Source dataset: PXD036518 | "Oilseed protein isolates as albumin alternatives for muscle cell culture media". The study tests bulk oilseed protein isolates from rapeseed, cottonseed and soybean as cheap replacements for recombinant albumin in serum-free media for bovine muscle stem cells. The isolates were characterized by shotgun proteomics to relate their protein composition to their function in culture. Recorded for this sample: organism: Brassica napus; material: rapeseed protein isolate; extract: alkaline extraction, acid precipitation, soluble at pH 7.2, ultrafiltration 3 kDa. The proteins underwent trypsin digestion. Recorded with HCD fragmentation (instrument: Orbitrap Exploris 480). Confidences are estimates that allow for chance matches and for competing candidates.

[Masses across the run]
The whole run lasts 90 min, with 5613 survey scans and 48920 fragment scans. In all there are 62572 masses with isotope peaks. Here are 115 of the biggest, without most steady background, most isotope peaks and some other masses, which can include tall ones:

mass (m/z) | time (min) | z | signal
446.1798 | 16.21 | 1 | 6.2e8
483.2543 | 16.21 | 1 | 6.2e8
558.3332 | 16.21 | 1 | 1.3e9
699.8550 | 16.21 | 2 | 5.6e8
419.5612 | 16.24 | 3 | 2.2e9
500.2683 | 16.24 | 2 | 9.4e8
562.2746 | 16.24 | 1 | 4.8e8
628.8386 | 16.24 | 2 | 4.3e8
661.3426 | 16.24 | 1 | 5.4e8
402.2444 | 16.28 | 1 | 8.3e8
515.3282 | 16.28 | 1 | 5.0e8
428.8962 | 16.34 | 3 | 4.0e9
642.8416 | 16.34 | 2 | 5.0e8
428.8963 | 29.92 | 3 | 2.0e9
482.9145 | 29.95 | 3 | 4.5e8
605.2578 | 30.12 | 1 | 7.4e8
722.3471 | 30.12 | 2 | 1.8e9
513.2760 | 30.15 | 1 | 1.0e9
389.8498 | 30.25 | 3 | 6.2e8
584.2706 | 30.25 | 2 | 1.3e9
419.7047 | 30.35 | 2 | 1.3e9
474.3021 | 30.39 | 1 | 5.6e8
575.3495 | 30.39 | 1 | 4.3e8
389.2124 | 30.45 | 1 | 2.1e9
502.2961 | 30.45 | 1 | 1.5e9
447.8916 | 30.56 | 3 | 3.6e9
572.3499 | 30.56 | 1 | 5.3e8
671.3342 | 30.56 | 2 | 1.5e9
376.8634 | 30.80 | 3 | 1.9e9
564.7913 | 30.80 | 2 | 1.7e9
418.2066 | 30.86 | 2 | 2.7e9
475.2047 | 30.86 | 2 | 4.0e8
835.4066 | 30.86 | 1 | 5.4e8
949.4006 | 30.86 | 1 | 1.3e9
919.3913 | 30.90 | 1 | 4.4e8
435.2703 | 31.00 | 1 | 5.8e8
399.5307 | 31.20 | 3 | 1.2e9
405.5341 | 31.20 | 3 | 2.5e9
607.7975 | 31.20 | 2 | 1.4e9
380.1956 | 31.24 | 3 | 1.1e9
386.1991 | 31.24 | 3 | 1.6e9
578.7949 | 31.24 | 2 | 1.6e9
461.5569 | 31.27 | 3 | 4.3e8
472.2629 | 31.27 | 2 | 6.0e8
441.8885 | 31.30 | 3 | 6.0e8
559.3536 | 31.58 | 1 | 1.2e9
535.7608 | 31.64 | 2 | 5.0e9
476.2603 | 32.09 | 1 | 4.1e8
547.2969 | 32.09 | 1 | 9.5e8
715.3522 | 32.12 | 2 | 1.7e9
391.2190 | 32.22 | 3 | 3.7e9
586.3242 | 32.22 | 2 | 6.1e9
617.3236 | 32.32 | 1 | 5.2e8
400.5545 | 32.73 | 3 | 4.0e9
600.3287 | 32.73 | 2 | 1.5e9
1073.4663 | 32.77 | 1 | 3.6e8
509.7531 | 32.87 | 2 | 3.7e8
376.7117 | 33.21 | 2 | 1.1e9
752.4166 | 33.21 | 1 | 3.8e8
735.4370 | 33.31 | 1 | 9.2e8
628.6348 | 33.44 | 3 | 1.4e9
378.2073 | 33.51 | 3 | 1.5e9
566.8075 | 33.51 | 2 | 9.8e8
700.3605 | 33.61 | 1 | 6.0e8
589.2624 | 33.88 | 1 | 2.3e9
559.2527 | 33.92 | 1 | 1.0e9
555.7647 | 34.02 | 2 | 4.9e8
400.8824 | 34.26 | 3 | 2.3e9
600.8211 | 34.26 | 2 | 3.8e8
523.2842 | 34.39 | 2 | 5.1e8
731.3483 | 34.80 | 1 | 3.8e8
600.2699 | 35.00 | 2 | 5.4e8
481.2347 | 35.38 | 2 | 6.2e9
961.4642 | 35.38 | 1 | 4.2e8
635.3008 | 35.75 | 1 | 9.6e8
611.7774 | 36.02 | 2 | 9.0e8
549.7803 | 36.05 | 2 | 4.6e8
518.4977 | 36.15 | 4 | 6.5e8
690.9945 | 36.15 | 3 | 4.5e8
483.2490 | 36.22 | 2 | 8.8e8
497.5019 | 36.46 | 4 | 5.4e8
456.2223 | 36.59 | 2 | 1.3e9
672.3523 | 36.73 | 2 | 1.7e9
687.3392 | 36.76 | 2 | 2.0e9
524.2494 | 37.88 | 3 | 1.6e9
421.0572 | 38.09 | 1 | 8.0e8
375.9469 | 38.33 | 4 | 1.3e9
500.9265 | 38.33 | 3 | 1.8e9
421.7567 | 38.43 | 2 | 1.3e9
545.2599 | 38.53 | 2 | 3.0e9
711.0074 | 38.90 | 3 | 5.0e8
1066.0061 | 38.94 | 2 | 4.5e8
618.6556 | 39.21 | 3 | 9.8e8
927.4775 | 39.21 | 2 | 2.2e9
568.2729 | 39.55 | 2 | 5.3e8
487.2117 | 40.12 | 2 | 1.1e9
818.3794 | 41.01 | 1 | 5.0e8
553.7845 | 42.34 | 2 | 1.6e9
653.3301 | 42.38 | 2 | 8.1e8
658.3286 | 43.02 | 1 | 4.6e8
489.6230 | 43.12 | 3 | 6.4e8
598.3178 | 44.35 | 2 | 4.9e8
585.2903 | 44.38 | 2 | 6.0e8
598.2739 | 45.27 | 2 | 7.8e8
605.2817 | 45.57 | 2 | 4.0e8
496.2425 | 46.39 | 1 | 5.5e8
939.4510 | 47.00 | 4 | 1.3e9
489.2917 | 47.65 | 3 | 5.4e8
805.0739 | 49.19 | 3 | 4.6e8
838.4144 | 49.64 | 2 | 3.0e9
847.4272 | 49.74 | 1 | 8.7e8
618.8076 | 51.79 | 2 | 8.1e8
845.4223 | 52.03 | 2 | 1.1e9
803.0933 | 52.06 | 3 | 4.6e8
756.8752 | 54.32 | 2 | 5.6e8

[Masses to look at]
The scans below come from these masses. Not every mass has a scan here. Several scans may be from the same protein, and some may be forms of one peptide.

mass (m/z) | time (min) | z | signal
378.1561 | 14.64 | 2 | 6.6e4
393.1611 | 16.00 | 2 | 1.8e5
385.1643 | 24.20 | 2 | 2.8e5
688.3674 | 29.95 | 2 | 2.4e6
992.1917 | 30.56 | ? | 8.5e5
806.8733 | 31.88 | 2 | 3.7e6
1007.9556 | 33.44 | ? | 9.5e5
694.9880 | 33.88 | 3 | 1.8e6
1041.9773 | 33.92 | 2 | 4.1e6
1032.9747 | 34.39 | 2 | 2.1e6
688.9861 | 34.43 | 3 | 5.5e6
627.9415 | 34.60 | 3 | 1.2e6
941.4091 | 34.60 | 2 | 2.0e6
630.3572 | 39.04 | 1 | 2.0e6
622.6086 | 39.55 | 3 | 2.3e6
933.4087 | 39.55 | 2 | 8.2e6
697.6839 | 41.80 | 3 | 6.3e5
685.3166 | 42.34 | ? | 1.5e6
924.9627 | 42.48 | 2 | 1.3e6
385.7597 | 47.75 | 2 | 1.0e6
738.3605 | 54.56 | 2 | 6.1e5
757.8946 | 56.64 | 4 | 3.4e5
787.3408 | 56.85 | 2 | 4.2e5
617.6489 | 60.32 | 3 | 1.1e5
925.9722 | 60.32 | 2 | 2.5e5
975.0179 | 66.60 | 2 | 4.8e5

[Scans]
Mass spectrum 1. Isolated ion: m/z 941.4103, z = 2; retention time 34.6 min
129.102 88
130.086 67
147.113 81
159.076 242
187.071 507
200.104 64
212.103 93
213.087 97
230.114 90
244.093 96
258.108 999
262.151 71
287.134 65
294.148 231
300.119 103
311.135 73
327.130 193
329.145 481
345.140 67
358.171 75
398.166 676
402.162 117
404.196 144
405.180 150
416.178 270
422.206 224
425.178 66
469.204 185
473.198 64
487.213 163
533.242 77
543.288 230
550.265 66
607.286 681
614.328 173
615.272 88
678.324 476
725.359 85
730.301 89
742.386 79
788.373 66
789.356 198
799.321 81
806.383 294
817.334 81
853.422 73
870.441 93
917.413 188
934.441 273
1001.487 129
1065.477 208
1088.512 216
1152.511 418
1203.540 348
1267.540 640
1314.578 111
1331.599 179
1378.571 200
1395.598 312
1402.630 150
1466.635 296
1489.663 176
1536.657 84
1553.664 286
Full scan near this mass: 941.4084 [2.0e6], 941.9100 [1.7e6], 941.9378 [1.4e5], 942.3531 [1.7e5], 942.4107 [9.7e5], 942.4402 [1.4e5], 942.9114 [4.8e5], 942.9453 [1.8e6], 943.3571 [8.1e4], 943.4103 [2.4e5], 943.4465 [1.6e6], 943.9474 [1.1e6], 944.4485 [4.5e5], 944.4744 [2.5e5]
Shortlist:
* DAAASAQDSMQQAGQQM[Oxidation]K (confidence 99%)
Source protein: hypothetical protein (DARMORV10_C03P40070.1, A0A816I6W5)
Annotation:
| m/z | ion |
|---|---|
| 147.113 | y1 |
| 294.148 | y2 |
| 422.206 | y3 |
| 550.265 | y4 |
| 607.286 | y5 |
| 678.324 | y6 |
| 806.383 | y7 |
| 934.441 | y8 |
| 1065.477 | y9 |
| 533.242 | y9++ |
| 1152.511 | y10 |
| 1267.540 | y11 |
| 1395.598 | y12 |
| 1466.635 | y13 |
| 1553.664 | y14 |
| 187.071 | b2 |
| 258.108 | b3 |
| 329.145 | b4 |
| 416.178 | b5 |
| 487.213 | b6 |
| 615.272 | b7 |
| 730.301 | b8 |
| 817.334 | b9 |
| 129.102 | y1-H2O |
| 130.086 | y1-NH3 |
| 404.196 | y3-H2O |
| 405.180 | y3-NH3 |
| 543.288 | y5-CH4SO |
| 614.328 | y6-CH4SO |
| 742.386 | y7-CH4SO |
| 789.356 | y7-NH3 |
| 870.441 | y8-CH4SO |
| 917.413 | y8-NH3 |
| 1001.487 | y9-CH4SO |
| 1088.512 | y10-CH4SO |
| 1203.540 | y11-CH4SO |
| 1331.599 | y12-CH4SO |
| 1378.571 | y12-NH3 |
| 1402.630 | y13-CH4SO |
| 1489.663 | y14-CH4SO |
| 311.135 | b4-H2O |
| 398.166 | b5-H2O |
| 469.204 | b6-H2O |
| 799.321 | b9-H2O |
| 159.076 | a2 |
| 230.114 | a3 |
| 200.104 | AQ internal |
| 244.093 | QD internal |
| 287.134 | SAQ internal |
| 358.171 | ASAQ internal |
| 402.162 | SAQD internal |

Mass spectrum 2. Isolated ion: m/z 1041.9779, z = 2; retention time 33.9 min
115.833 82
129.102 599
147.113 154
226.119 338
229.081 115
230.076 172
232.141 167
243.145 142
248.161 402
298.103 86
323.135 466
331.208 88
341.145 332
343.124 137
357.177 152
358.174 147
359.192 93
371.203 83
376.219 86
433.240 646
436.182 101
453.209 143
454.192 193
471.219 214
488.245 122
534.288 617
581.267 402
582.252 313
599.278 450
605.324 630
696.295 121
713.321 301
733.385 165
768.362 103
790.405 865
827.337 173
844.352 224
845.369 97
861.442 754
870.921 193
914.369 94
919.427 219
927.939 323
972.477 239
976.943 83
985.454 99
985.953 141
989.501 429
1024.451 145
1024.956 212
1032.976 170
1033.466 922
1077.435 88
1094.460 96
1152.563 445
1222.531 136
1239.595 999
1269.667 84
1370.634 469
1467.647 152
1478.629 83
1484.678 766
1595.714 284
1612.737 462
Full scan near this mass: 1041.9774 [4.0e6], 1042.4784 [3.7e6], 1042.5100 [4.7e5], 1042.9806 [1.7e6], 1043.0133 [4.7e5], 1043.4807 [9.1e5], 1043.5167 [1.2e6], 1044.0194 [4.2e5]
Shortlist:
* [Acetyl]-ADNKQNMSYQAGQATGQTK (confidence 99%)
Source protein: hypothetical protein (DARMORV10_C03P40070.1, A0A816I6W5)
Annotation:
| m/z | ion |
|---|---|
| 147.113 | y1 |
| 248.161 | y2 |
| 376.219 | y3 |
| 433.240 | y4 |
| 534.288 | y5 |
| 605.324 | y6 |
| 733.385 | y7 |
| 790.405 | y8 |
| 861.442 | y9 |
| 989.501 | y10 |
| 1152.563 | y11 |
| 1239.595 | y12 |
| 1370.634 | y13 |
| 1484.678 | y14 |
| 1612.737 | y15 |
| 870.921 | y16++ |
| 927.939 | y17++ |
| 985.454 | y18++ |
| 229.081 | b2 |
| 343.124 | b3 |
| 471.219 | b4 |
| 599.278 | b5 |
| 713.321 | b6 |
| 1094.460 | b9 |
| 1478.629 | b13 |
| 129.102 | y1-H2O |
| 359.192 | y3-NH3 |
| 972.477 | y10-NH3 |
| 1467.647 | y14-NH3 |
| 1595.714 | y15-NH3 |
| 919.427 | y17-NH3++ |
| 976.943 | y18-NH3++ |
| 453.209 | b4-H2O |
| 454.192 | b4-NH3 |
| 581.267 | b5-H2O |
| 582.252 | b5-NH3 |
| 696.295 | b6-NH3 |
| 827.337 | b7-NH3 |
| 914.369 | b8-NH3 |
| 1077.435 | b9-NH3 |
| 845.369 | b16-H2O++ |
| 1032.976 | precursor-H2O++ |
| 1033.466 | precursor-NH3++ |
| 230.076 | DN internal |
| 243.145 | NK internal |
| 358.174 | DNK internal |
| 371.203 | NKQ internal |
| 985.953 | y18++ iso1 |

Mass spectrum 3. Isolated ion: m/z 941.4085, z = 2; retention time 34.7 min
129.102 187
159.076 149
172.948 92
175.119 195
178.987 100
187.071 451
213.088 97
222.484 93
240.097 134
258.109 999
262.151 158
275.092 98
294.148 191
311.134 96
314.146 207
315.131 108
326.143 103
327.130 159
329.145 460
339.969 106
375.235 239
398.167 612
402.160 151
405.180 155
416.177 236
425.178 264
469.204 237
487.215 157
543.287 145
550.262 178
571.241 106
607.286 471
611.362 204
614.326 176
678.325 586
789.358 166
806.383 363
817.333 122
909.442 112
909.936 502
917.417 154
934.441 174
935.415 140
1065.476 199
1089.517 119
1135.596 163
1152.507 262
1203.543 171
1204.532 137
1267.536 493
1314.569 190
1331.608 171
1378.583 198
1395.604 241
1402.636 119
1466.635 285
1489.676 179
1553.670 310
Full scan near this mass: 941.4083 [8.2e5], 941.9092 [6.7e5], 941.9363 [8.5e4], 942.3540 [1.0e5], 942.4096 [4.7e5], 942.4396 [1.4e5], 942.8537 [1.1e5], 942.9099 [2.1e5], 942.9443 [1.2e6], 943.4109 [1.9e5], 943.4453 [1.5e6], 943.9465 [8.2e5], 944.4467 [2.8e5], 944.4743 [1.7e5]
The same precursor as scan 1 and at about the same time. Recurring here: that scan's y7, y8, y9, y10, y11, y12, y13 and y14.
Shortlist:
* DAAASAQDSMQQAGQQM[Oxidation]K (confidence 99%)
Source protein: hypothetical protein (DARMORV10_C03P40070.1, A0A816I6W5)
Annotation:
| m/z | ion |
|---|---|
| 294.148 | y2 |
| 550.262 | y4 |
| 607.286 | y5 |
| 678.325 | y6 |
| 806.383 | y7 |
| 934.441 | y8 |
| 1065.476 | y9 |
| 1152.507 | y10 |
| 1267.536 | y11 |
| 1395.604 | y12 |
| 1466.635 | y13 |
| 1553.670 | y14 |
| 187.071 | b2 |
| 258.109 | b3 |
| 329.145 | b4 |
| 416.177 | b5 |
| 487.215 | b6 |
| 817.333 | b9 |
| 129.102 | y1-H2O |
| 405.180 | y3-NH3 |
| 543.287 | y5-CH4SO |
| 614.326 | y6-CH4SO |
| 789.358 | y7-NH3 |
| 917.417 | y8-NH3 |
| 1203.543 | y11-CH4SO |
| 1331.608 | y12-CH4SO |
| 1378.583 | y12-NH3 |
| 1402.636 | y13-CH4SO |
| 1489.676 | y14-CH4SO |
| 240.097 | b3-H2O |
| 311.134 | b4-H2O |
| 398.167 | b5-H2O |
| 469.204 | b6-H2O |
| 159.076 | a2 |
| 314.146 | GQQ internal |
| 315.131 | AQD internal |
| 402.160 | SAQD internal |

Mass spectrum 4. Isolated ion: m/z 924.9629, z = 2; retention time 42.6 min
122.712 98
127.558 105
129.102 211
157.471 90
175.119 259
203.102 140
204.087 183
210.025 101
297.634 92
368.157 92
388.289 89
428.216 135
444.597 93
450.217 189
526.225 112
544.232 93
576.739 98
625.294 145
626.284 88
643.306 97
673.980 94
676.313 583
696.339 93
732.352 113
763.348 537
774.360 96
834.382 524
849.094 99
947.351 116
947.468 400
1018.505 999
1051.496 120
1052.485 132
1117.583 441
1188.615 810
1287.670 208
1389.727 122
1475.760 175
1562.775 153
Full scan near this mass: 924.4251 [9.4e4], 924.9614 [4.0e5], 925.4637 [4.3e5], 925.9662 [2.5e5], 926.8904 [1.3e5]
Shortlist:
* ASQSSTVAVALASPESESK (confidence 99%)
Source protein: Cytosol aminopeptidase domain-containing protein (HID58_062167, A0ABQ8A1J1)
Annotation:
| m/z | ion |
|---|---|
| 450.217 | y4 |
| 676.313 | y6 |
| 763.348 | y7 |
| 834.382 | y8 |
| 947.468 | y9 |
| 1018.505 | y10 |
| 1117.583 | y11 |
| 1188.615 | y12 |
| 1287.670 | y13 |
| 1475.760 | y15 |
| 1562.775 | y16 |
| 732.352 | b8 |
| 129.102 | y1-H2O |
| 544.232 | b6-H2O |
| 643.306 | b7-H2O |

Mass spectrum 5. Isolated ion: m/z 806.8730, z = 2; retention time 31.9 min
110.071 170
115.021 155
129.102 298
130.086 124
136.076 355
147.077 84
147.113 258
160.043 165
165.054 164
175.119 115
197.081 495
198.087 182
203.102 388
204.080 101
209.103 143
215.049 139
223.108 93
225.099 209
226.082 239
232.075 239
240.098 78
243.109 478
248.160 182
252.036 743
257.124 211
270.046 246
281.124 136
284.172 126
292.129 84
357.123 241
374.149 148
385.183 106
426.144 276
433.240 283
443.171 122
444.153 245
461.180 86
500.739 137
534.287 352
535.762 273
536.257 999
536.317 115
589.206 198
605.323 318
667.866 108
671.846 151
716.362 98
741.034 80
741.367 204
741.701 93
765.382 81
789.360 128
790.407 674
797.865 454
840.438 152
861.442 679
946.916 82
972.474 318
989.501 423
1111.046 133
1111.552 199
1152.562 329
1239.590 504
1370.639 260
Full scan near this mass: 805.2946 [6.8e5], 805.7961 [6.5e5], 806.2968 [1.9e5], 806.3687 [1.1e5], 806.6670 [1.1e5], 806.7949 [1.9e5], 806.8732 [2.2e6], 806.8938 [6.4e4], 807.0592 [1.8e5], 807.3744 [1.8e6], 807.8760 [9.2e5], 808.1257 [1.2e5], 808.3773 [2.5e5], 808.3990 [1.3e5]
Relative to scan 2, this peptide measures about 470.21 Da lighter. Recurring here: that scan's y5, y6, y8, y9, y10, y11, y12 and y13. Moved by the same mass: scan 2's b6 to 243.109 (b2 here).
Shortlist:
* QNMSYQAGQATGQTK (confidence 99%)
Source protein: hypothetical protein (DARMORV10_C03P40070.1, A0A816I6W5)
Annotation:
| m/z | ion |
|---|---|
| 147.113 | y1 |
| 248.160 | y2 |
| 433.240 | y4 |
| 534.287 | y5 |
| 605.323 | y6 |
| 790.407 | y8 |
| 861.442 | y9 |
| 989.501 | y10 |
| 1152.562 | y11 |
| 1239.590 | y12 |
| 1370.639 | y13 |
| 243.109 | b2 |
| 374.149 | b3 |
| 461.180 | b4 |
| 129.102 | y1-H2O |
| 130.086 | y1-NH3 |
| 716.362 | y7-NH3 |
| 972.474 | y10-NH3 |
| 225.099 | b2-H2O |
| 226.082 | b2-NH3 |
| 357.123 | b3-NH3 |
| 443.171 | b4-H2O |
| 444.153 | b4-NH3 |
| 797.865 | precursor-H2O++ |
| 257.124 | QAG internal |
| 292.129 | YQ internal |
| 385.183 | QAGQ internal |
| 136.076 | Y immonium |

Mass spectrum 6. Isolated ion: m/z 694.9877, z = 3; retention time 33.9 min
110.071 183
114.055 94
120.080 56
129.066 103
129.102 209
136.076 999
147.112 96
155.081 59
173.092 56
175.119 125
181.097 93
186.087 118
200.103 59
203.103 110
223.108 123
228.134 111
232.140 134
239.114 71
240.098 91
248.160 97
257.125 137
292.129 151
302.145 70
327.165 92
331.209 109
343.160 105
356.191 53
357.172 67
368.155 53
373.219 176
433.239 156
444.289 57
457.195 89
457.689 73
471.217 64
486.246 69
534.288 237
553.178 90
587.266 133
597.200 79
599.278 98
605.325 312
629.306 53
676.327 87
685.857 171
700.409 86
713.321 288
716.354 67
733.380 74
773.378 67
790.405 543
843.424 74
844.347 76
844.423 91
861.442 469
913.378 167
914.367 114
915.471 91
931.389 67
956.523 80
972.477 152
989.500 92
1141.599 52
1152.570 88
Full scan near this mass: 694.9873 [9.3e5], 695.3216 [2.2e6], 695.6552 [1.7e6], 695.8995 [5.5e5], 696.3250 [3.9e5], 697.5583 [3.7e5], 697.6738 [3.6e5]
The same neutral mass as scan 2, in a different charge state and at about the same time. Recurring here: scan 2's y4, y5, y6, y7, y8, y9, y10 and y11.
Shortlist:
* [Acetyl]-ADNKQNMSYQAGQATGQTK (confidence 98%)
Source protein: hypothetical protein (DARMORV10_C03P40070.1, A0A816I6W5)
Annotation:
| m/z | ion |
|---|---|
| 147.112 | y1 |
| 248.160 | y2 |
| 433.239 | y4 |
| 534.288 | y5 |
| 605.325 | y6 |
| 733.380 | y7 |
| 790.405 | y8 |
| 861.442 | y9 |
| 989.500 | y10 |
| 1152.570 | y11 |
| 114.055 | b1 |
| 471.217 | b4 |
| 599.278 | b5 |
| 713.321 | b6 |
| 931.389 | b8 |
| 129.102 | y1-H2O |
| 716.354 | y7-NH3 |
| 773.378 | y8-NH3 |
| 843.424 | y9-H2O |
| 844.423 | y9-NH3 |
| 972.477 | y10-NH3 |
| 486.246 | y10-H2O++ |
| 913.378 | b8-H2O |
| 914.367 | b8-NH3 |
| 457.195 | b8-H2O++ |
| 457.689 | b8-NH3++ |
| 129.066 | AG internal |
| 155.081 | AT-H2O internal |
| 173.092 | AT internal |
| 186.087 | GQ internal |
| 200.103 | QA internal |
| 257.125 | QAG internal |
| 292.129 | YQ internal |
| 136.076 | Y immonium |
Probably co-isolated: VQQQGQM[Oxidation]QGQQQQQIVGR/3 at m/z 695.68, with y1 175.119, b2 228.134, y2 232.140, y3 331.209, b3 356.191, y4 444.289, y6 700.409, y8 956.523, y10 1141.599

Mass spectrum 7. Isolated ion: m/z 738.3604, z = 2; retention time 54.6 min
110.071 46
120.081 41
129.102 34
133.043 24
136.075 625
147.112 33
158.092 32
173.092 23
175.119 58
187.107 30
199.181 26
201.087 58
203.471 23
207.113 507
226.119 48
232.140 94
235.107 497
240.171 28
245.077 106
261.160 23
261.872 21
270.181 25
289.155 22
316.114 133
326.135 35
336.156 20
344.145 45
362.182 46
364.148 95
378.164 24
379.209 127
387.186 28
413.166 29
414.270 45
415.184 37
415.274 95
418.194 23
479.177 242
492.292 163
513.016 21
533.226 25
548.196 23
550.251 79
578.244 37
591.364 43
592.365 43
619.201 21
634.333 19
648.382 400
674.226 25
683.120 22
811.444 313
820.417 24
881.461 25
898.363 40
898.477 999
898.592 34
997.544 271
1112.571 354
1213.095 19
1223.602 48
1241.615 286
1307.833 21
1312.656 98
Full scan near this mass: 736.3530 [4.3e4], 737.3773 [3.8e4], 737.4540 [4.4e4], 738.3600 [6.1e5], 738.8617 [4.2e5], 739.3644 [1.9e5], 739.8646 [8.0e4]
Shortlist:
* YAEDVSYGVIFGR (confidence 99%)
Source protein: Cytosol aminopeptidase domain-containing protein (HID58_062167, A0ABQ8A1J1)
Annotation:
| m/z | ion |
|---|---|
| 175.119 | y1 |
| 232.140 | y2 |
| 379.209 | y3 |
| 492.292 | y4 |
| 591.364 | y5 |
| 648.382 | y6 |
| 811.444 | y7 |
| 898.477 | y8 |
| 997.544 | y9 |
| 1112.571 | y10 |
| 1241.615 | y11 |
| 1312.656 | y12 |
| 235.107 | b2 |
| 364.148 | b3 |
| 479.177 | b4 |
| 578.244 | b5 |
| 158.092 | y1-NH3 |
| 362.182 | y3-NH3 |
| 1223.602 | y11-H2O |
| 207.113 | a2 |
| 336.156 | a3 |
| 550.251 | a5 |
| 173.092 | AE-CO internal |
| 187.107 | VS internal |
| 201.087 | AE internal |
| 245.077 | ED internal |
| 261.160 | IF internal |
| 270.181 | GVI internal |
| 316.114 | AED internal |
| 326.135 | EDV-H2O internal |
| 344.145 | EDV internal |
| 415.184 | AEDV internal |
| 120.081 | F immonium |
| 136.075 | Y immonium |

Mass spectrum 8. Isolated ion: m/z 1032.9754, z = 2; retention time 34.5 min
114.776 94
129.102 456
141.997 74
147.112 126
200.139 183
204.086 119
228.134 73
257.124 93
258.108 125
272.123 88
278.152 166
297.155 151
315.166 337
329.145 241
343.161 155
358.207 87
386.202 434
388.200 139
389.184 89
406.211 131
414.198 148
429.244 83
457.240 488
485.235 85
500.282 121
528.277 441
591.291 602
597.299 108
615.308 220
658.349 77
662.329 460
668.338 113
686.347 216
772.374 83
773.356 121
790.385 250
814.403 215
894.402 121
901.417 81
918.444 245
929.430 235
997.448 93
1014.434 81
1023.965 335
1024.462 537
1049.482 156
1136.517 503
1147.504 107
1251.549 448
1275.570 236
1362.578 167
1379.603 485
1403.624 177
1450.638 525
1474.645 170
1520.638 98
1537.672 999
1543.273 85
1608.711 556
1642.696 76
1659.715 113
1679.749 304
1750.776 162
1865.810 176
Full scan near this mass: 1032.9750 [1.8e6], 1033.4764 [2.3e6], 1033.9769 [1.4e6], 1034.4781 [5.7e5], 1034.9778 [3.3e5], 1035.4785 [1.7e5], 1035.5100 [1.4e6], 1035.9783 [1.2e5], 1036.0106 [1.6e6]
Shortlist:
* AKDAAASAQDSMQQAGQQMK (confidence 99%)
Source protein: hypothetical protein (DARMORV10_C03P40070.1, A0A816I6W5)
Annotation:
| m/z | ion |
|---|---|
| 147.112 | y1 |
| 278.152 | y2 |
| 406.211 | y3 |
| 591.291 | y5 |
| 662.329 | y6 |
| 790.385 | y7 |
| 918.444 | y8 |
| 1049.482 | y9 |
| 1136.517 | y10 |
| 1251.549 | y11 |
| 1379.603 | y12 |
| 1450.638 | y13 |
| 1537.672 | y14 |
| 1608.711 | y15 |
| 1679.749 | y16 |
| 1750.776 | y17 |
| 1865.810 | y18 |
| 997.448 | y19++ |
| 200.139 | b2 |
| 315.166 | b3 |
| 386.202 | b4 |
| 457.240 | b5 |
| 528.277 | b6 |
| 615.308 | b7 |
| 686.347 | b8 |
| 814.403 | b9 |
| 929.430 | b10 |
| 1147.504 | b12 |
| 1275.570 | b13 |
| 1403.624 | b14 |
| 1474.645 | b15 |
| 894.402 | b18++ |
| 129.102 | y1-H2O |
| 388.200 | y3-H2O |
| 389.184 | y3-NH3 |
| 773.356 | y7-NH3 |
| 901.417 | y8-NH3 |
| 1362.578 | y12-NH3 |
| 1520.638 | y14-NH3 |
| 297.155 | b3-H2O |
| 597.299 | b7-H2O |
| 668.338 | b8-H2O |
| 1642.696 | b17-NH3 |
| 358.207 | a4 |
| 429.244 | a5 |
| 500.282 | a6 |
| 658.349 | a8 |
| 1023.965 | precursor-H2O++ |
| 1024.462 | precursor-NH3++ |
| 257.124 | QQ internal |
| 258.108 | DAA internal |
| 329.145 | DAAA internal |

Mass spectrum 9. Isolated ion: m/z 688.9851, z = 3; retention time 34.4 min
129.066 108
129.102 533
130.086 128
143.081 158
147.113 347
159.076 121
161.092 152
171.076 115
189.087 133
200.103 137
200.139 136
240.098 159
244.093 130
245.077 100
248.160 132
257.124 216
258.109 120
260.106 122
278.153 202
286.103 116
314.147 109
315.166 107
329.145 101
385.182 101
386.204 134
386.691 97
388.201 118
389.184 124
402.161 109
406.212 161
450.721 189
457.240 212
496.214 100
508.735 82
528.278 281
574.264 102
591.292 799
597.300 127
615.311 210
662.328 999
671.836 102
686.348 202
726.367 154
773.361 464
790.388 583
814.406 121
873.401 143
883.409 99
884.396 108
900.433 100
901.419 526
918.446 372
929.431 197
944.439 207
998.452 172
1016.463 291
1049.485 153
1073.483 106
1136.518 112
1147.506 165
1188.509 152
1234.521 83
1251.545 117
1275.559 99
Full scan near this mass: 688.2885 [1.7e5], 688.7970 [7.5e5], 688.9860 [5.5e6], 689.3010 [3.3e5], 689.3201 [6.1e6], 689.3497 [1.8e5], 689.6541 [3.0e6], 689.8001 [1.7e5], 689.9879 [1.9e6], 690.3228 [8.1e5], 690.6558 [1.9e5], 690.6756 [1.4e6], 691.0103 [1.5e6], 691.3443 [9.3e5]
Same neutral mass as scan 8, in a different charge state and at about the same time. Recurring here: that scan's y3, y5, y6, y7, y8, y9, y10 and y11.
Shortlist:
* AKDAAASAQDSMQQAGQQMK (confidence 99%)
Source protein: hypothetical protein (DARMORV10_C03P40070.1, A0A816I6W5)
Annotation:
| m/z | ion |
|---|---|
| 147.113 | y1 |
| 278.153 | y2 |
| 406.212 | y3 |
| 591.292 | y5 |
| 662.328 | y6 |
| 790.388 | y7 |
| 918.446 | y8 |
| 1049.485 | y9 |
| 1136.518 | y10 |
| 1251.545 | y11 |
| 200.139 | b2 |
| 315.166 | b3 |
| 386.204 | b4 |
| 457.240 | b5 |
| 528.278 | b6 |
| 615.311 | b7 |
| 686.348 | b8 |
| 814.406 | b9 |
| 929.431 | b10 |
| 1016.463 | b11 |
| 508.735 | b11++ |
| 1147.506 | b12 |
| 1275.559 | b13 |
| 129.102 | y1-H2O |
| 130.086 | y1-NH3 |
| 388.201 | y3-H2O |
| 389.184 | y3-NH3 |
| 773.361 | y7-NH3 |
| 901.419 | y8-NH3 |
| 1234.521 | y11-NH3 |
| 597.300 | b7-H2O |
| 998.452 | b11-H2O |
| 129.066 | AG internal |
| 143.081 | AA internal |
| 159.076 | AS internal |
| 200.103 | AQ internal |
| 244.093 | QD internal |
| 257.124 | QQ internal |
| 258.109 | DAA internal |
| 260.106 | MQ internal |
| 314.147 | GQQ internal |
| 329.145 | DAAA internal |
| 385.182 | QQAG internal |
| 402.161 | SAQD internal |

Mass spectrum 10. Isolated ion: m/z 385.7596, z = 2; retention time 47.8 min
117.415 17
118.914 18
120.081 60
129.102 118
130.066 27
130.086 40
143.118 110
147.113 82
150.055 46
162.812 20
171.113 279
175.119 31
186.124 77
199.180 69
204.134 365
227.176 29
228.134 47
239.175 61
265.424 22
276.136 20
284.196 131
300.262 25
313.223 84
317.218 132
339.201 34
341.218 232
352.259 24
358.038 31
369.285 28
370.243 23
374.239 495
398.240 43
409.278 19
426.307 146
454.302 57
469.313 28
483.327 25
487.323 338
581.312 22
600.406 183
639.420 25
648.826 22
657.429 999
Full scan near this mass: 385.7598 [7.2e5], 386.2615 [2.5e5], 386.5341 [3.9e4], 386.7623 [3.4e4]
Shortlist:
* IGLIGLGK (confidence 99%)
Source protein: Cytosol aminopeptidase domain-containing protein (HID58_062167, A0ABQ8A1J1)
Annotation:
| m/z | ion |
|---|---|
| 147.113 | y1 |
| 204.134 | y2 |
| 317.218 | y3 |
| 374.239 | y4 |
| 487.323 | y5 |
| 600.406 | y6 |
| 657.429 | y7 |
| 171.113 | b2 |
| 284.196 | b3 |
| 454.302 | b5 |
| 129.102 | y1-H2O |
| 130.086 | y1-NH3 |
| 186.124 | y2-H2O |
| 143.118 | a2 |
| 426.307 | a5 |
| 199.180 | LI-CO internal |
| 227.176 | LI internal |
| 228.134 | GLG internal |
| 341.218 | GLIG internal |

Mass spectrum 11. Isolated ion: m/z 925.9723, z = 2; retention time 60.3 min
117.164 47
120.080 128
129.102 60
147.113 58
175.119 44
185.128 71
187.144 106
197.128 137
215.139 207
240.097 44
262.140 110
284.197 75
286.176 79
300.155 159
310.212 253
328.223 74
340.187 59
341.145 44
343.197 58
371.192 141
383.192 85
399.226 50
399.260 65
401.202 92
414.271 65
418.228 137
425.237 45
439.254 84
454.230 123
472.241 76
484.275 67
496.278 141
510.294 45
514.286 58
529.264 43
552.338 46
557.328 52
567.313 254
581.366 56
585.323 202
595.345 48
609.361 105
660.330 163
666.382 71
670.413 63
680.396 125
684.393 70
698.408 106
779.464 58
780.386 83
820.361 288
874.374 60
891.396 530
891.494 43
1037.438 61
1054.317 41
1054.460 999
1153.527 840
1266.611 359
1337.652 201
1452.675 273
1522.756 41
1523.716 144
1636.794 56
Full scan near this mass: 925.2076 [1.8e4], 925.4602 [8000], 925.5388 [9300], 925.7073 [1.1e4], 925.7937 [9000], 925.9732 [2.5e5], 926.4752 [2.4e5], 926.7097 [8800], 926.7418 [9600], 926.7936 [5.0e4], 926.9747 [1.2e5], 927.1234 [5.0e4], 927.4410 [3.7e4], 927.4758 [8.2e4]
Shortlist:
* LTLADALVYAC[Carbamidomethyl]NQGVDK (confidence 99%)
Source protein: Cytosol aminopeptidase domain-containing protein (HID58_062167, A0ABQ8A1J1)
Annotation:
| m/z | ion |
|---|---|
| 147.113 | y1 |
| 262.140 | y2 |
| 418.228 | y4 |
| 660.330 | y6 |
| 820.361 | y7 |
| 891.396 | y8 |
| 1054.460 | y9 |
| 1153.527 | y10 |
| 1266.611 | y11 |
| 1337.652 | y12 |
| 1452.675 | y13 |
| 1523.716 | y14 |
| 1636.794 | y15 |
| 215.139 | b2 |
| 328.223 | b3 |
| 399.260 | b4 |
| 514.286 | b5 |
| 585.323 | b6 |
| 698.408 | b7 |
| 129.102 | y1-H2O |
| 343.197 | y3-H2O |
| 401.202 | y4-NH3 |
| 529.264 | y5-NH3 |
| 874.374 | y8-NH3 |
| 1037.438 | y9-NH3 |
| 197.128 | b2-H2O |
| 310.212 | b3-H2O |
| 496.278 | b5-H2O |
| 567.313 | b6-H2O |
| 680.396 | b7-H2O |
| 779.464 | b8-H2O |
| 187.144 | a2 |
| 557.328 | a6 |
| 670.413 | a7 |
| 185.128 | LA internal |
| 284.197 | ALV internal |
| 286.176 | TLA internal |
| 300.155 | LAD internal |
| 371.192 | LADA internal |
| 399.226 | DALV internal |

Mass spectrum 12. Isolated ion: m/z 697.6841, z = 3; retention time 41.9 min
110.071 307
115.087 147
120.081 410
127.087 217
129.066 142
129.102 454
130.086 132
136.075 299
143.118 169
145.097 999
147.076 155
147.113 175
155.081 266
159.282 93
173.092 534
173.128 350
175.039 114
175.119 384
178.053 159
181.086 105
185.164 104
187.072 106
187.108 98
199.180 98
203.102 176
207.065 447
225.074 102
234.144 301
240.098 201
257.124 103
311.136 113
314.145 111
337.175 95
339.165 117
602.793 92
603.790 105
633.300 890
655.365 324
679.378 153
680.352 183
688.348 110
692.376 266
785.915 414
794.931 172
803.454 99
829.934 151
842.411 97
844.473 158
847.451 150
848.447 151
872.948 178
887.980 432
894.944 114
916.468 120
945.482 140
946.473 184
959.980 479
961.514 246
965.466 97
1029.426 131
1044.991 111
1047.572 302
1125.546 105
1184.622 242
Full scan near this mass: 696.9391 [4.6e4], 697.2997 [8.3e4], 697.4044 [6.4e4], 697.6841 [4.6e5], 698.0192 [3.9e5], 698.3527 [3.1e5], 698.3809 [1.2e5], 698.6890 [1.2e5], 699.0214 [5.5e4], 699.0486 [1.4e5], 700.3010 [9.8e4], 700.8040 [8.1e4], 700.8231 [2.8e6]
Shortlist:
* TASSSSPAAFHSLGEGVATVSK (confidence 90%)
Source protein: Cytosol aminopeptidase domain-containing protein (HID58_062167, A0ABQ8A1J1)
Annotation:
| m/z | ion |
|---|---|
| 147.113 | y1 |
| 234.144 | y2 |
| 847.451 | y9 |
| 1047.572 | y11 |
| 1184.622 | y12 |
| 785.915 | y16++ |
| 872.948 | y18++ |
| 916.468 | y19++ |
| 959.980 | y20++ |
| 173.092 | b2 |
| 129.102 | y1-H2O |
| 130.086 | y1-NH3 |
| 155.081 | b2-H2O |
| 145.097 | a2 |
| 110.071 | H immonium |
| 120.081 | F immonium |

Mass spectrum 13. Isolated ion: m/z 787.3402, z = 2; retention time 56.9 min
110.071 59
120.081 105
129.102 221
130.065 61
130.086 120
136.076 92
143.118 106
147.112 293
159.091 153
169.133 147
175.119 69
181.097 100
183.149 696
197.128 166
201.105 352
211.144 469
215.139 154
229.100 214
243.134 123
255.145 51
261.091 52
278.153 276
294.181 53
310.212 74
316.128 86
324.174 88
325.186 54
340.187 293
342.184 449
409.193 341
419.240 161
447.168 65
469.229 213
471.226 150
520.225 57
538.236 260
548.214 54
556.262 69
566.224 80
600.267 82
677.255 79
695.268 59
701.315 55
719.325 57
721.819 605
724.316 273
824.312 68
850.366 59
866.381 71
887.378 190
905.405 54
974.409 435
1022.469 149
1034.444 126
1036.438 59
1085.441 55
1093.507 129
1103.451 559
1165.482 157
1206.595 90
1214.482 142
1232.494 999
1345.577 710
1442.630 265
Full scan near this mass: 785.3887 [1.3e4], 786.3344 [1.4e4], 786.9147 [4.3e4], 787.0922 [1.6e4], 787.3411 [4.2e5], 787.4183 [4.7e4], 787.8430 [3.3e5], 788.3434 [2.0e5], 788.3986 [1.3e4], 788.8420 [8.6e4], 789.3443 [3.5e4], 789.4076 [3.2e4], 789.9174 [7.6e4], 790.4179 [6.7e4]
Shortlist:
* MPLEESYWEMMK (confidence 99%)
Source protein: Cytosol aminopeptidase domain-containing protein (HID58_062167, A0ABQ8A1J1)
Annotation:
| m/z | ion |
|---|---|
| 147.112 | y1 |
| 278.153 | y2 |
| 409.193 | y3 |
| 538.236 | y4 |
| 724.316 | y5 |
| 887.378 | y6 |
| 974.409 | y7 |
| 1103.451 | y8 |
| 1232.494 | y9 |
| 1345.577 | y10 |
| 1442.630 | y11 |
| 721.819 | y11++ |
| 229.100 | b2 |
| 342.184 | b3 |
| 471.226 | b4 |
| 600.267 | b5 |
| 850.366 | b7 |
| 1036.438 | b8 |
| 1165.482 | b9 |
| 129.102 | y1-H2O |
| 130.086 | y1-NH3 |
| 520.225 | y4-H2O |
| 1085.441 | y8-H2O |
| 1214.482 | y9-H2O |
| 324.174 | b3-H2O |
| 201.105 | a2 |
| 183.149 | PL-CO internal |
| 211.144 | PL internal |
| 215.139 | LE-CO internal |
| 243.134 | LE internal |
| 261.091 | EM internal |
| 316.128 | WE internal |
| 340.187 | PLE internal |
| 447.168 | WEM internal |
| 469.229 | PLEE internal |
| 556.262 | PLEES internal |
| 566.224 | ESYW internal |
| 719.325 | PLEESY internal |
| 136.076 | Y immonium |
| 159.091 | W immonium |

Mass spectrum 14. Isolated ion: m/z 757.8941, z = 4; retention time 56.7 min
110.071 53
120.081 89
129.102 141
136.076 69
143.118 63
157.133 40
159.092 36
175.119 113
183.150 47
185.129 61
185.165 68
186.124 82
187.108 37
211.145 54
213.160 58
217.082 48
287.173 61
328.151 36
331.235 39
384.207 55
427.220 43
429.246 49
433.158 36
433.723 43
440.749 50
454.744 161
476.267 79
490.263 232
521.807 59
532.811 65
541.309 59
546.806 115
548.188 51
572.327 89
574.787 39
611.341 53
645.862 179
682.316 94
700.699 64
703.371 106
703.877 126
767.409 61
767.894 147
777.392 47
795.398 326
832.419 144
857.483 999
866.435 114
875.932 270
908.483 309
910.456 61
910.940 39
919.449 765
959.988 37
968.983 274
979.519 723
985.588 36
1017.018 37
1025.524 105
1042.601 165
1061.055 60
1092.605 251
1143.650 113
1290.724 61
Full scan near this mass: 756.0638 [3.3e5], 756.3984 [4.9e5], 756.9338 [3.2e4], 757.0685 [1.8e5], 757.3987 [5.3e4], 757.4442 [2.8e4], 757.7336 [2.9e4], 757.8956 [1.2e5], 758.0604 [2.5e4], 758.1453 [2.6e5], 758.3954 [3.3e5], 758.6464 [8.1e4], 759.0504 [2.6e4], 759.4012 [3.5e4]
Shortlist:
* LDAHTSGLLALVSSEEDFTGKPGQSTVLR (confidence 99%)
Source protein: a variant or close relative of Cytosol aminopeptidase domain-containing protein (HID58_062167, A0ABQ8A1J1)
Annotation:
| m/z | ion |
|---|---|
| 175.119 | y1 |
| 857.483 | y8 |
| 429.246 | y8++ |
| 1042.601 | y10 |
| 521.807 | y10++ |
| 1143.650 | y11 |
| 572.327 | y11++ |
| 1290.724 | y12 |
| 645.862 | y12++ |
| 703.371 | y13++ |
| 767.894 | y14++ |
| 832.419 | y15++ |
| 875.932 | y16++ |
| 919.449 | y17++ |
| 968.983 | y18++ |
| 1025.524 | y19++ |
| 682.316 | b7 |
| 795.398 | b8 |
| 908.483 | b9 |
| 454.744 | b9++ |
| 979.519 | b10 |
| 490.263 | b10++ |
| 1092.605 | b11 |
| 546.806 | b11++ |
| 910.940 | y17-NH3++ |
| 1017.018 | y19-NH3++ |
| 777.392 | b8-H2O |
| 767.409 | a8 |
| 157.133 | LA-CO internal |
| 185.129 | LA internal |
| 185.165 | LV-CO internal |
| 186.124 | GK internal |
| 187.108 | VS internal |
| 213.160 | LV internal |
| 217.082 | SE internal |
| 287.173 | TGK internal |
| 433.158 | SSEE internal |
| 110.071 | H immonium |
| 120.081 | F immonium |
| 703.877 | y13++ iso1 |

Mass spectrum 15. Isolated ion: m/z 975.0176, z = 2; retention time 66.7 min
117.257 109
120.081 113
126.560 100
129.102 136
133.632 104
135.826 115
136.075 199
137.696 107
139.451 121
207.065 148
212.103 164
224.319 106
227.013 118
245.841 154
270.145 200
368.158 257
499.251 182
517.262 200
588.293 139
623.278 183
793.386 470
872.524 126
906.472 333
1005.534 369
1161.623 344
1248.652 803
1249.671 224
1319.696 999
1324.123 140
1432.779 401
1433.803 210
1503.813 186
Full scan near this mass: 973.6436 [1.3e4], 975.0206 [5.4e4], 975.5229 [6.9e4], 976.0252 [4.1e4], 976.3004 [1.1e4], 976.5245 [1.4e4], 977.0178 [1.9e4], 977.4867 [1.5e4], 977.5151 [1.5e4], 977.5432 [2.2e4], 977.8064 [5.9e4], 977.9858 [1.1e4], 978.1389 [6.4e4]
Shortlist:
* LSSASALASGVVLGLFEDGR (confidence 90%)
Source protein: Cytosol aminopeptidase domain-containing protein (HID58_062167, A0ABQ8A1J1)
Annotation:
| m/z | ion |
|---|---|
| 623.278 | y5 |
| 793.386 | y7 |
| 906.472 | y8 |
| 1005.534 | y9 |
| 1161.623 | y11 |
| 1248.652 | y12 |
| 1319.696 | y13 |
| 1432.779 | y14 |
| 1503.813 | y15 |
| 517.262 | b6 |
| 270.145 | b3-H2O |
| 499.251 | b6-H2O |
| 120.081 | F immonium |

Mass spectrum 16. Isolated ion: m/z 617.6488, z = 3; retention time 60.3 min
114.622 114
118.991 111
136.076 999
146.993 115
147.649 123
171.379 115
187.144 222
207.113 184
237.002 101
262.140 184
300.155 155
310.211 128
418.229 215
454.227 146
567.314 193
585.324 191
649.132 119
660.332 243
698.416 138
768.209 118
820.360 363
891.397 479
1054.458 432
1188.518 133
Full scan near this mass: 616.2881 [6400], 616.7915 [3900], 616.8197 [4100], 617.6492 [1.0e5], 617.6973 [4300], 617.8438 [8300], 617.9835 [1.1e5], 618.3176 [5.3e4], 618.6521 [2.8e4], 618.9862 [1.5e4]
Same neutral mass as scan 11, in a different charge state and at about the same time. The peaks in common include scan 11's b6, y2, y4, y6, y7, y8 and y9.
Shortlist:
* LTLADALVYAC[Carbamidomethyl]NQGVDK (confidence 99%)
Source protein: Cytosol aminopeptidase domain-containing protein (HID58_062167, A0ABQ8A1J1)
Annotation:
| m/z | ion |
|---|---|
| 262.140 | y2 |
| 418.229 | y4 |
| 660.332 | y6 |
| 820.360 | y7 |
| 891.397 | y8 |
| 1054.458 | y9 |
| 585.324 | b6 |
| 310.211 | b3-H2O |
| 567.314 | b6-H2O |
| 187.144 | a2 |
| 300.155 | LAD internal |
| 136.076 | Y immonium |

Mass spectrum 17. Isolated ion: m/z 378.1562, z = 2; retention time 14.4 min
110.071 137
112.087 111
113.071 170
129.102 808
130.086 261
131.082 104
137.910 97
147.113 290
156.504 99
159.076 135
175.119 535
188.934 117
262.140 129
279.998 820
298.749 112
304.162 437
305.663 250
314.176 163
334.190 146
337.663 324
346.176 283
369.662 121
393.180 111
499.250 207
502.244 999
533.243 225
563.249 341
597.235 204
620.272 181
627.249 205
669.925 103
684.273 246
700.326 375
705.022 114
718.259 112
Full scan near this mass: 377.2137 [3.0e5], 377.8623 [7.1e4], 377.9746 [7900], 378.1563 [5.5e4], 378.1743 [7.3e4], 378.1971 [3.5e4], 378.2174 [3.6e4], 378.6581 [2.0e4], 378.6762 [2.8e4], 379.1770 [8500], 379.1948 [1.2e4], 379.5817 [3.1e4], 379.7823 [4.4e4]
Shortlist:
* ASGM[Oxidation]MDK (confidence 85%)
* none of these (confidence 15%)
Source protein: hypothetical protein (DARMORV10_C03P40070.1, A0A816I6W5)
Annotation:
| m/z | ion |
|---|---|
| 147.113 | y1 |
| 262.140 | y2 |
| 393.180 | y3 |
| 597.235 | y5 |
| 684.273 | y6 |
| 159.076 | b2 |
| 129.102 | y1-H2O |
| 130.086 | y1-NH3 |
| 620.272 | y6-CH4SO |
| 131.082 | a2 |

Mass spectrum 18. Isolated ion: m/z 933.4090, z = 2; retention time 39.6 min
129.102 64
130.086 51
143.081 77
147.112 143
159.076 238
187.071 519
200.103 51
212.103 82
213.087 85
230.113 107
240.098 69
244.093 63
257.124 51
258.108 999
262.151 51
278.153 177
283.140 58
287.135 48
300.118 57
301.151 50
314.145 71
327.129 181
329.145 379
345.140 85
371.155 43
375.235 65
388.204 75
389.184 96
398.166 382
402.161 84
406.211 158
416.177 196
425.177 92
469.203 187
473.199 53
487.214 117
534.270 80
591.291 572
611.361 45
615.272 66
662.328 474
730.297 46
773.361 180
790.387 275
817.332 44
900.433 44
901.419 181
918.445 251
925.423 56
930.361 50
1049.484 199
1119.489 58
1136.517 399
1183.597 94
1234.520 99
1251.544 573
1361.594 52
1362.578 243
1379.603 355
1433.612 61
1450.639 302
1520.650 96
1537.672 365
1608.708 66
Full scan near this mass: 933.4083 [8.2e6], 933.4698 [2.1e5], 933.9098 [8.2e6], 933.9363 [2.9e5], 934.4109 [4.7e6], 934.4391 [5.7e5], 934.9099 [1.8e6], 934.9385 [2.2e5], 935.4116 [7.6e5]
Relative to scan 3, this peptide measures about 16.00 Da lighter. The peaks in common include that scan's b2, b3, b4, b5, b6 and b9. Moved by the same mass: scan 3's y2 to 278.153, y4 to 534.270, y5 to 591.291, y6 to 662.328, y7 to 790.387.
Shortlist:
* DAAASAQDSMQQAGQQMK (confidence 99%)
Source protein: hypothetical protein (DARMORV10_C03P40070.1, A0A816I6W5)
Annotation:
| m/z | ion |
|---|---|
| 147.112 | y1 |
| 278.153 | y2 |
| 406.211 | y3 |
| 534.270 | y4 |
| 591.291 | y5 |
| 662.328 | y6 |
| 790.387 | y7 |
| 918.445 | y8 |
| 1049.484 | y9 |
| 1136.517 | y10 |
| 1251.544 | y11 |
| 1379.603 | y12 |
| 1450.639 | y13 |
| 1537.672 | y14 |
| 1608.708 | y15 |
| 187.071 | b2 |
| 258.108 | b3 |
| 329.145 | b4 |
| 416.177 | b5 |
| 487.214 | b6 |
| 615.272 | b7 |
| 730.297 | b8 |
| 817.332 | b9 |
| 129.102 | y1-H2O |
| 130.086 | y1-NH3 |
| 388.204 | y3-H2O |
| 389.184 | y3-NH3 |
| 773.361 | y7-NH3 |
| 901.419 | y8-NH3 |
| 1119.489 | y10-NH3 |
| 1234.520 | y11-NH3 |
| 1361.594 | y12-H2O |
| 1362.578 | y12-NH3 |
| 1433.612 | y13-NH3 |
| 1520.650 | y14-NH3 |
| 240.098 | b3-H2O |
| 398.166 | b5-H2O |
| 469.203 | b6-H2O |
| 930.361 | b10-H2O |
| 159.076 | a2 |
| 230.113 | a3 |
| 301.151 | a4 |
| 143.081 | AA internal |
| 200.103 | AQ internal |
| 244.093 | QD internal |
| 257.124 | QQ internal |
| 287.135 | SAQ internal |
| 314.145 | GQQ internal |
| 402.161 | SAQD internal |

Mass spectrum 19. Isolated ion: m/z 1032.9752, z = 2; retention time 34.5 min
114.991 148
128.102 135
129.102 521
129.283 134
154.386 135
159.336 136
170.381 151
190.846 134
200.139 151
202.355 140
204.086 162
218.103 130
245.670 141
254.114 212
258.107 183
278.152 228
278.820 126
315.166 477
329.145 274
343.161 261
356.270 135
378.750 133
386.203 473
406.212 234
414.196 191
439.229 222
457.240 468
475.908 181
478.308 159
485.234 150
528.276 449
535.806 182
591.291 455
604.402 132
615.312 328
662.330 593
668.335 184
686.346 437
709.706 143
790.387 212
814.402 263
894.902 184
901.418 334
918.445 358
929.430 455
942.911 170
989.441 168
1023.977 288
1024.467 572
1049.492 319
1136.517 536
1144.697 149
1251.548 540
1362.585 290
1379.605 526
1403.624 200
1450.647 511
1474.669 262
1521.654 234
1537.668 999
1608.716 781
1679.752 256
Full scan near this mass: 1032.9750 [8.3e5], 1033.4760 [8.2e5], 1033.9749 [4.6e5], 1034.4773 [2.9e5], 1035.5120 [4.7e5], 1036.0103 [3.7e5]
The same precursor as scan 8 and at about the same time. Recurring here: that scan's y9, y10, y11, y12, y13, y14, y15 and y16.
Shortlist:
* AKDAAASAQDSMQQAGQQMK (confidence 99%)
Source protein: hypothetical protein (DARMORV10_C03P40070.1, A0A816I6W5)
Annotation:
| m/z | ion |
|---|---|
| 278.152 | y2 |
| 406.212 | y3 |
| 591.291 | y5 |
| 662.330 | y6 |
| 790.387 | y7 |
| 918.445 | y8 |
| 1049.492 | y9 |
| 1136.517 | y10 |
| 1251.548 | y11 |
| 1379.605 | y12 |
| 1450.647 | y13 |
| 1537.668 | y14 |
| 1608.716 | y15 |
| 1679.752 | y16 |
| 200.139 | b2 |
| 315.166 | b3 |
| 386.203 | b4 |
| 457.240 | b5 |
| 528.276 | b6 |
| 615.312 | b7 |
| 686.346 | b8 |
| 814.402 | b9 |
| 929.430 | b10 |
| 1403.624 | b14 |
| 1474.669 | b15 |
| 129.102 | y1-H2O |
| 901.418 | y8-NH3 |
| 1362.585 | y12-NH3 |
| 439.229 | b5-H2O |
| 668.335 | b8-H2O |
| 1023.977 | precursor-H2O++ |
| 1024.467 | precursor-NH3++ |
| 258.107 | DAA internal |
| 329.145 | DAAA internal |

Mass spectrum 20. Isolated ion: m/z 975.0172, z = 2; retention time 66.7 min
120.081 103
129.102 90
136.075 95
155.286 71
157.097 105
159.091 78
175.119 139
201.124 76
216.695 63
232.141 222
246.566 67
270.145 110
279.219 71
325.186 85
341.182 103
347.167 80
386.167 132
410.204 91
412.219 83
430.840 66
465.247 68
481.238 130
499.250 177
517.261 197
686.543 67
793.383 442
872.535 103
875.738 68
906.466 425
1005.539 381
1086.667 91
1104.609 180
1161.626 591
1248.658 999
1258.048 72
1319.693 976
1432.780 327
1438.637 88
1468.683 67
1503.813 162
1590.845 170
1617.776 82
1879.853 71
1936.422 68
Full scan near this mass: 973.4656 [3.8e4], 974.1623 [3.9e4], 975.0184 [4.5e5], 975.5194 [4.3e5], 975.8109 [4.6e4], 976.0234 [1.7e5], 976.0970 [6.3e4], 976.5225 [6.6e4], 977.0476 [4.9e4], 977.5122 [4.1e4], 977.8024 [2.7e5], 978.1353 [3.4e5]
The same precursor as scan 15 and at about the same time. The peaks in common include that scan's y7, y8, y9, y11, y12, y13, y14 and y15.
Shortlist:
* LSSASALASGVVLGLFEDGR (confidence 99%)
Source protein: Cytosol aminopeptidase domain-containing protein (HID58_062167, A0ABQ8A1J1)
Annotation:
| m/z | ion |
|---|---|
| 175.119 | y1 |
| 232.141 | y2 |
| 347.167 | y3 |
| 793.383 | y7 |
| 906.466 | y8 |
| 1005.539 | y9 |
| 1104.609 | y10 |
| 1161.626 | y11 |
| 1248.658 | y12 |
| 1319.693 | y13 |
| 1432.780 | y14 |
| 1503.813 | y15 |
| 1590.845 | y16 |
| 201.124 | b2 |
| 517.261 | b6 |
| 270.145 | b3-H2O |
| 341.182 | b4-H2O |
| 499.250 | b6-H2O |
| 129.102 | GV-CO internal |
| 157.097 | GV internal |
| 120.081 | F immonium |

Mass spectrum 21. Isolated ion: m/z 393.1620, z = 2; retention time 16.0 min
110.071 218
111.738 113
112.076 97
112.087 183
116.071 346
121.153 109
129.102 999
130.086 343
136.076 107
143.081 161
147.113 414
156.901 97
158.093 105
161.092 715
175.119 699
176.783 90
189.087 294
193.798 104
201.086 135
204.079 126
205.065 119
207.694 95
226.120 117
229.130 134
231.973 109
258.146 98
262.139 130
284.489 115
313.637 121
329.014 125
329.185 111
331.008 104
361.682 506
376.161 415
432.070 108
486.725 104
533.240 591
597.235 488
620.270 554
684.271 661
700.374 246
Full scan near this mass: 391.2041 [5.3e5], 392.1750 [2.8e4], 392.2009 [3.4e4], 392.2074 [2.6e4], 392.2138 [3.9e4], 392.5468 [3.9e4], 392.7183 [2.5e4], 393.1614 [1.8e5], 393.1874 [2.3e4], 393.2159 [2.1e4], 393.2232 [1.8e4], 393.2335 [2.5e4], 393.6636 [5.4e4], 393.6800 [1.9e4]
Shortlist:
* TSGM[Oxidation]MDK (confidence 50%)
* TSGMM[Oxidation]DK (confidence 50%)
Localization is not certain.
Source protein: a variant or close relative of hypothetical protein (DARMORV10_C03P40070.1, A0A816I6W5)
Annotation under the best match:
| m/z | ion |
|---|---|
| 147.113 | y1 |
| 262.139 | y2 |
| 597.235 | y5 |
| 684.271 | y6 |
| 189.087 | b2 |
| 129.102 | y1-H2O |
| 130.086 | y1-NH3 |
| 533.240 | y5-CH4SO |
| 620.270 | y6-CH4SO |
| 161.092 | a2 |

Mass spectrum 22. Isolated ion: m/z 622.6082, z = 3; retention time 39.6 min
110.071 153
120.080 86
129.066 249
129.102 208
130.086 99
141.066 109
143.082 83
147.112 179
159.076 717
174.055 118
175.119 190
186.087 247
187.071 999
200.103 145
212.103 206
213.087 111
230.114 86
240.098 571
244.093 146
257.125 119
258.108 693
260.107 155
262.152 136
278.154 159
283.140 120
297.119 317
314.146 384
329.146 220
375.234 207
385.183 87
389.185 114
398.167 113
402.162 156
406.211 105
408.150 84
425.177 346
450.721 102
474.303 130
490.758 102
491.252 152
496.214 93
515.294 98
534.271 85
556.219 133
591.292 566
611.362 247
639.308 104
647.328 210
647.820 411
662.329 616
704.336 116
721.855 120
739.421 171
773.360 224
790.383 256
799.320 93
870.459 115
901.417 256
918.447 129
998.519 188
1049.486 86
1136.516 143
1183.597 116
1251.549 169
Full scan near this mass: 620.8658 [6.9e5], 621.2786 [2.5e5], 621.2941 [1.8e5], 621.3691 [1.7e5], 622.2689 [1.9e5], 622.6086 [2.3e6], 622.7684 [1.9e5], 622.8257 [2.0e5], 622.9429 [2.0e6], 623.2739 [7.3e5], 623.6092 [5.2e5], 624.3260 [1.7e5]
The same neutral mass as scan 18, in a different charge state and at about the same time. Shared peaks include scan 18's y4, y5, y6, y7, y8, y9, y10 and y11.
Shortlist:
* DAAASAQDSMQQAGQQMK (confidence 99%)
Source protein: hypothetical protein (DARMORV10_C03P40070.1, A0A816I6W5)
Annotation:
| m/z | ion |
|---|---|
| 147.112 | y1 |
| 278.154 | y2 |
| 406.211 | y3 |
| 534.271 | y4 |
| 591.292 | y5 |
| 662.329 | y6 |
| 790.383 | y7 |
| 918.447 | y8 |
| 1049.486 | y9 |
| 1136.516 | y10 |
| 1251.549 | y11 |
| 187.071 | b2 |
| 258.108 | b3 |
| 329.146 | b4 |
| 129.102 | y1-H2O |
| 130.086 | y1-NH3 |
| 389.185 | y3-NH3 |
| 773.360 | y7-NH3 |
| 901.417 | y8-NH3 |
| 240.098 | b3-H2O |
| 398.167 | b5-H2O |
| 799.320 | b9-H2O |
| 159.076 | a2 |
| 230.114 | a3 |
| 129.066 | AG internal |
| 143.082 | AA internal |
| 186.087 | GQ internal |
| 200.103 | AQ internal |
| 244.093 | QD internal |
| 257.125 | QQ internal |
| 260.107 | MQ internal |
| 314.146 | GQQ internal |
| 385.183 | QQAG internal |
| 402.162 | SAQD internal |

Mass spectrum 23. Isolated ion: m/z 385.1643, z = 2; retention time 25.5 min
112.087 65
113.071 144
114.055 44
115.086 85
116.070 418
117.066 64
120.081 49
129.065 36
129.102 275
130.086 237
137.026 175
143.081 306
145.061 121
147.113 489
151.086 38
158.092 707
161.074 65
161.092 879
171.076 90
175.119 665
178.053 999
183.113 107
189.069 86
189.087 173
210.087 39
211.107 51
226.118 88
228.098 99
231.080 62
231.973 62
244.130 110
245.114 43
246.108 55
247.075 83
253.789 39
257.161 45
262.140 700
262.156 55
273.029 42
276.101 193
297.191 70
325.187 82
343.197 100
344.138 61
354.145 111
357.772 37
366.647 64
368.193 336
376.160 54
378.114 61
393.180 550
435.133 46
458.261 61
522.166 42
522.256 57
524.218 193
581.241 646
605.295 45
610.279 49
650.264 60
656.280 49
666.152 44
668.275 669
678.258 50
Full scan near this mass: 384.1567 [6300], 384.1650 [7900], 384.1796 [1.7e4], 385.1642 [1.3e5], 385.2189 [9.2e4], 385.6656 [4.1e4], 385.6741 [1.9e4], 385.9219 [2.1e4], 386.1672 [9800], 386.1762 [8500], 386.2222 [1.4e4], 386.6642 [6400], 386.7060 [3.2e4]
Shortlist:
* TSGMMDK (confidence 99%)
Source protein: a variant or close relative of hypothetical protein (DARMORV10_C03P40070.1, A0A816I6W5)
Annotation:
| m/z | ion |
|---|---|
| 147.113 | y1 |
| 262.140 | y2 |
| 393.180 | y3 |
| 524.218 | y4 |
| 581.241 | y5 |
| 668.275 | y6 |
| 189.087 | b2 |
| 246.108 | b3 |
| 129.102 | y1-H2O |
| 130.086 | y1-NH3 |
| 244.130 | y2-H2O |
| 245.114 | y2-NH3 |
| 650.264 | y6-H2O |
| 171.076 | b2-H2O |
| 228.098 | b3-H2O |
| 161.092 | a2 |
| 376.160 | precursor-H2O++ |
| 117.066 | SG-CO internal |
| 145.061 | SG internal |
| 161.074 | GM-CO internal |
| 189.069 | GM internal |
| 247.075 | MD internal |
| 276.101 | SGM internal |
| 378.114 | MMD internal |
| 435.133 | GMMD internal |

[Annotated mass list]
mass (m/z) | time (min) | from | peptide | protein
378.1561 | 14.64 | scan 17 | ASGM[Oxidation]MDK | hypothetical protein (A0A816I6W5)
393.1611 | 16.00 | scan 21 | TSGM[Oxidation]MDK (site uncertain) | a variant or close relative of hypothetical protein (A0A816I6W5)
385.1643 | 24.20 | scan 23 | TSGMMDK | a variant or close relative of hypothetical protein (A0A816I6W5)
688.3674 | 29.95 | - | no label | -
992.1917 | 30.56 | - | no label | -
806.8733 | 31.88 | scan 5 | QNMSYQAGQATGQTK | hypothetical protein (A0A816I6W5)
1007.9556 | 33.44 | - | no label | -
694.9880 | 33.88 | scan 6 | [Acetyl]-ADNKQNMSYQAGQATGQTK | hypothetical protein (A0A816I6W5)
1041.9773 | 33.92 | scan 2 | [Acetyl]-ADNKQNMSYQAGQATGQTK | hypothetical protein (A0A816I6W5)
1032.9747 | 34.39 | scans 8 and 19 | AKDAAASAQDSMQQAGQQMK | hypothetical protein (A0A816I6W5)
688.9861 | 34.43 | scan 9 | AKDAAASAQDSMQQAGQQMK | hypothetical protein (A0A816I6W5)
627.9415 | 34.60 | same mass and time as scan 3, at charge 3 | DAAASAQDSMQQAGQQM[Oxidation]K | hypothetical protein (A0A816I6W5)
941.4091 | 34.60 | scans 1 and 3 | DAAASAQDSMQQAGQQM[Oxidation]K | hypothetical protein (A0A816I6W5)
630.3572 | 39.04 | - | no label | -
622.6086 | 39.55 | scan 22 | DAAASAQDSMQQAGQQMK | hypothetical protein (A0A816I6W5)
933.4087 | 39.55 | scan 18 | DAAASAQDSMQQAGQQMK | hypothetical protein (A0A816I6W5)
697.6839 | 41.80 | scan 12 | TASSSSPAAFHSLGEGVATVSK | Cytosol aminopeptidase domain-containing protein (A0ABQ8A1J1)
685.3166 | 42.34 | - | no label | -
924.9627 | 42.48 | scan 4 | ASQSSTVAVALASPESESK | Cytosol aminopeptidase domain-containing protein (A0ABQ8A1J1)
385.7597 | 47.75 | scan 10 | IGLIGLGK | Cytosol aminopeptidase domain-containing protein (A0ABQ8A1J1)
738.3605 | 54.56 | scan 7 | YAEDVSYGVIFGR | Cytosol aminopeptidase domain-containing protein (A0ABQ8A1J1)
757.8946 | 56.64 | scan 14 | LDAHTSGLLALVSSEEDFTGKPGQSTVLR | a variant or close relative of Cytosol aminopeptidase domain-containing protein (A0ABQ8A1J1)
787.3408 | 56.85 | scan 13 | MPLEESYWEMMK | Cytosol aminopeptidase domain-containing protein (A0ABQ8A1J1)
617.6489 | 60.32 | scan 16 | LTLADALVYAC[Carbamidomethyl]NQGVDK | Cytosol aminopeptidase domain-containing protein (A0ABQ8A1J1)
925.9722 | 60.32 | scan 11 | LTLADALVYAC[Carbamidomethyl]NQGVDK | Cytosol aminopeptidase domain-containing protein (A0ABQ8A1J1)
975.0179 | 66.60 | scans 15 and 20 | LSSASALASGVVLGLFEDGR | Cytosol aminopeptidase domain-containing protein (A0ABQ8A1J1)

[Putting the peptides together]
- Scans 1, 2, 3, 5, 6, 8, 9, 17, 18, 19, 21, 22 and 23: 6 peptides of hypothetical protein (DARMORV10_C03P40070.1, A0A816I6W5) or of its close relatives.
- Scans 4, 7, 10, 11, 12, 13, 14, 15, 16 and 20: 8 peptides of Cytosol aminopeptidase domain-containing protein (HID58_062167, A0ABQ8A1J1) or of its close relatives.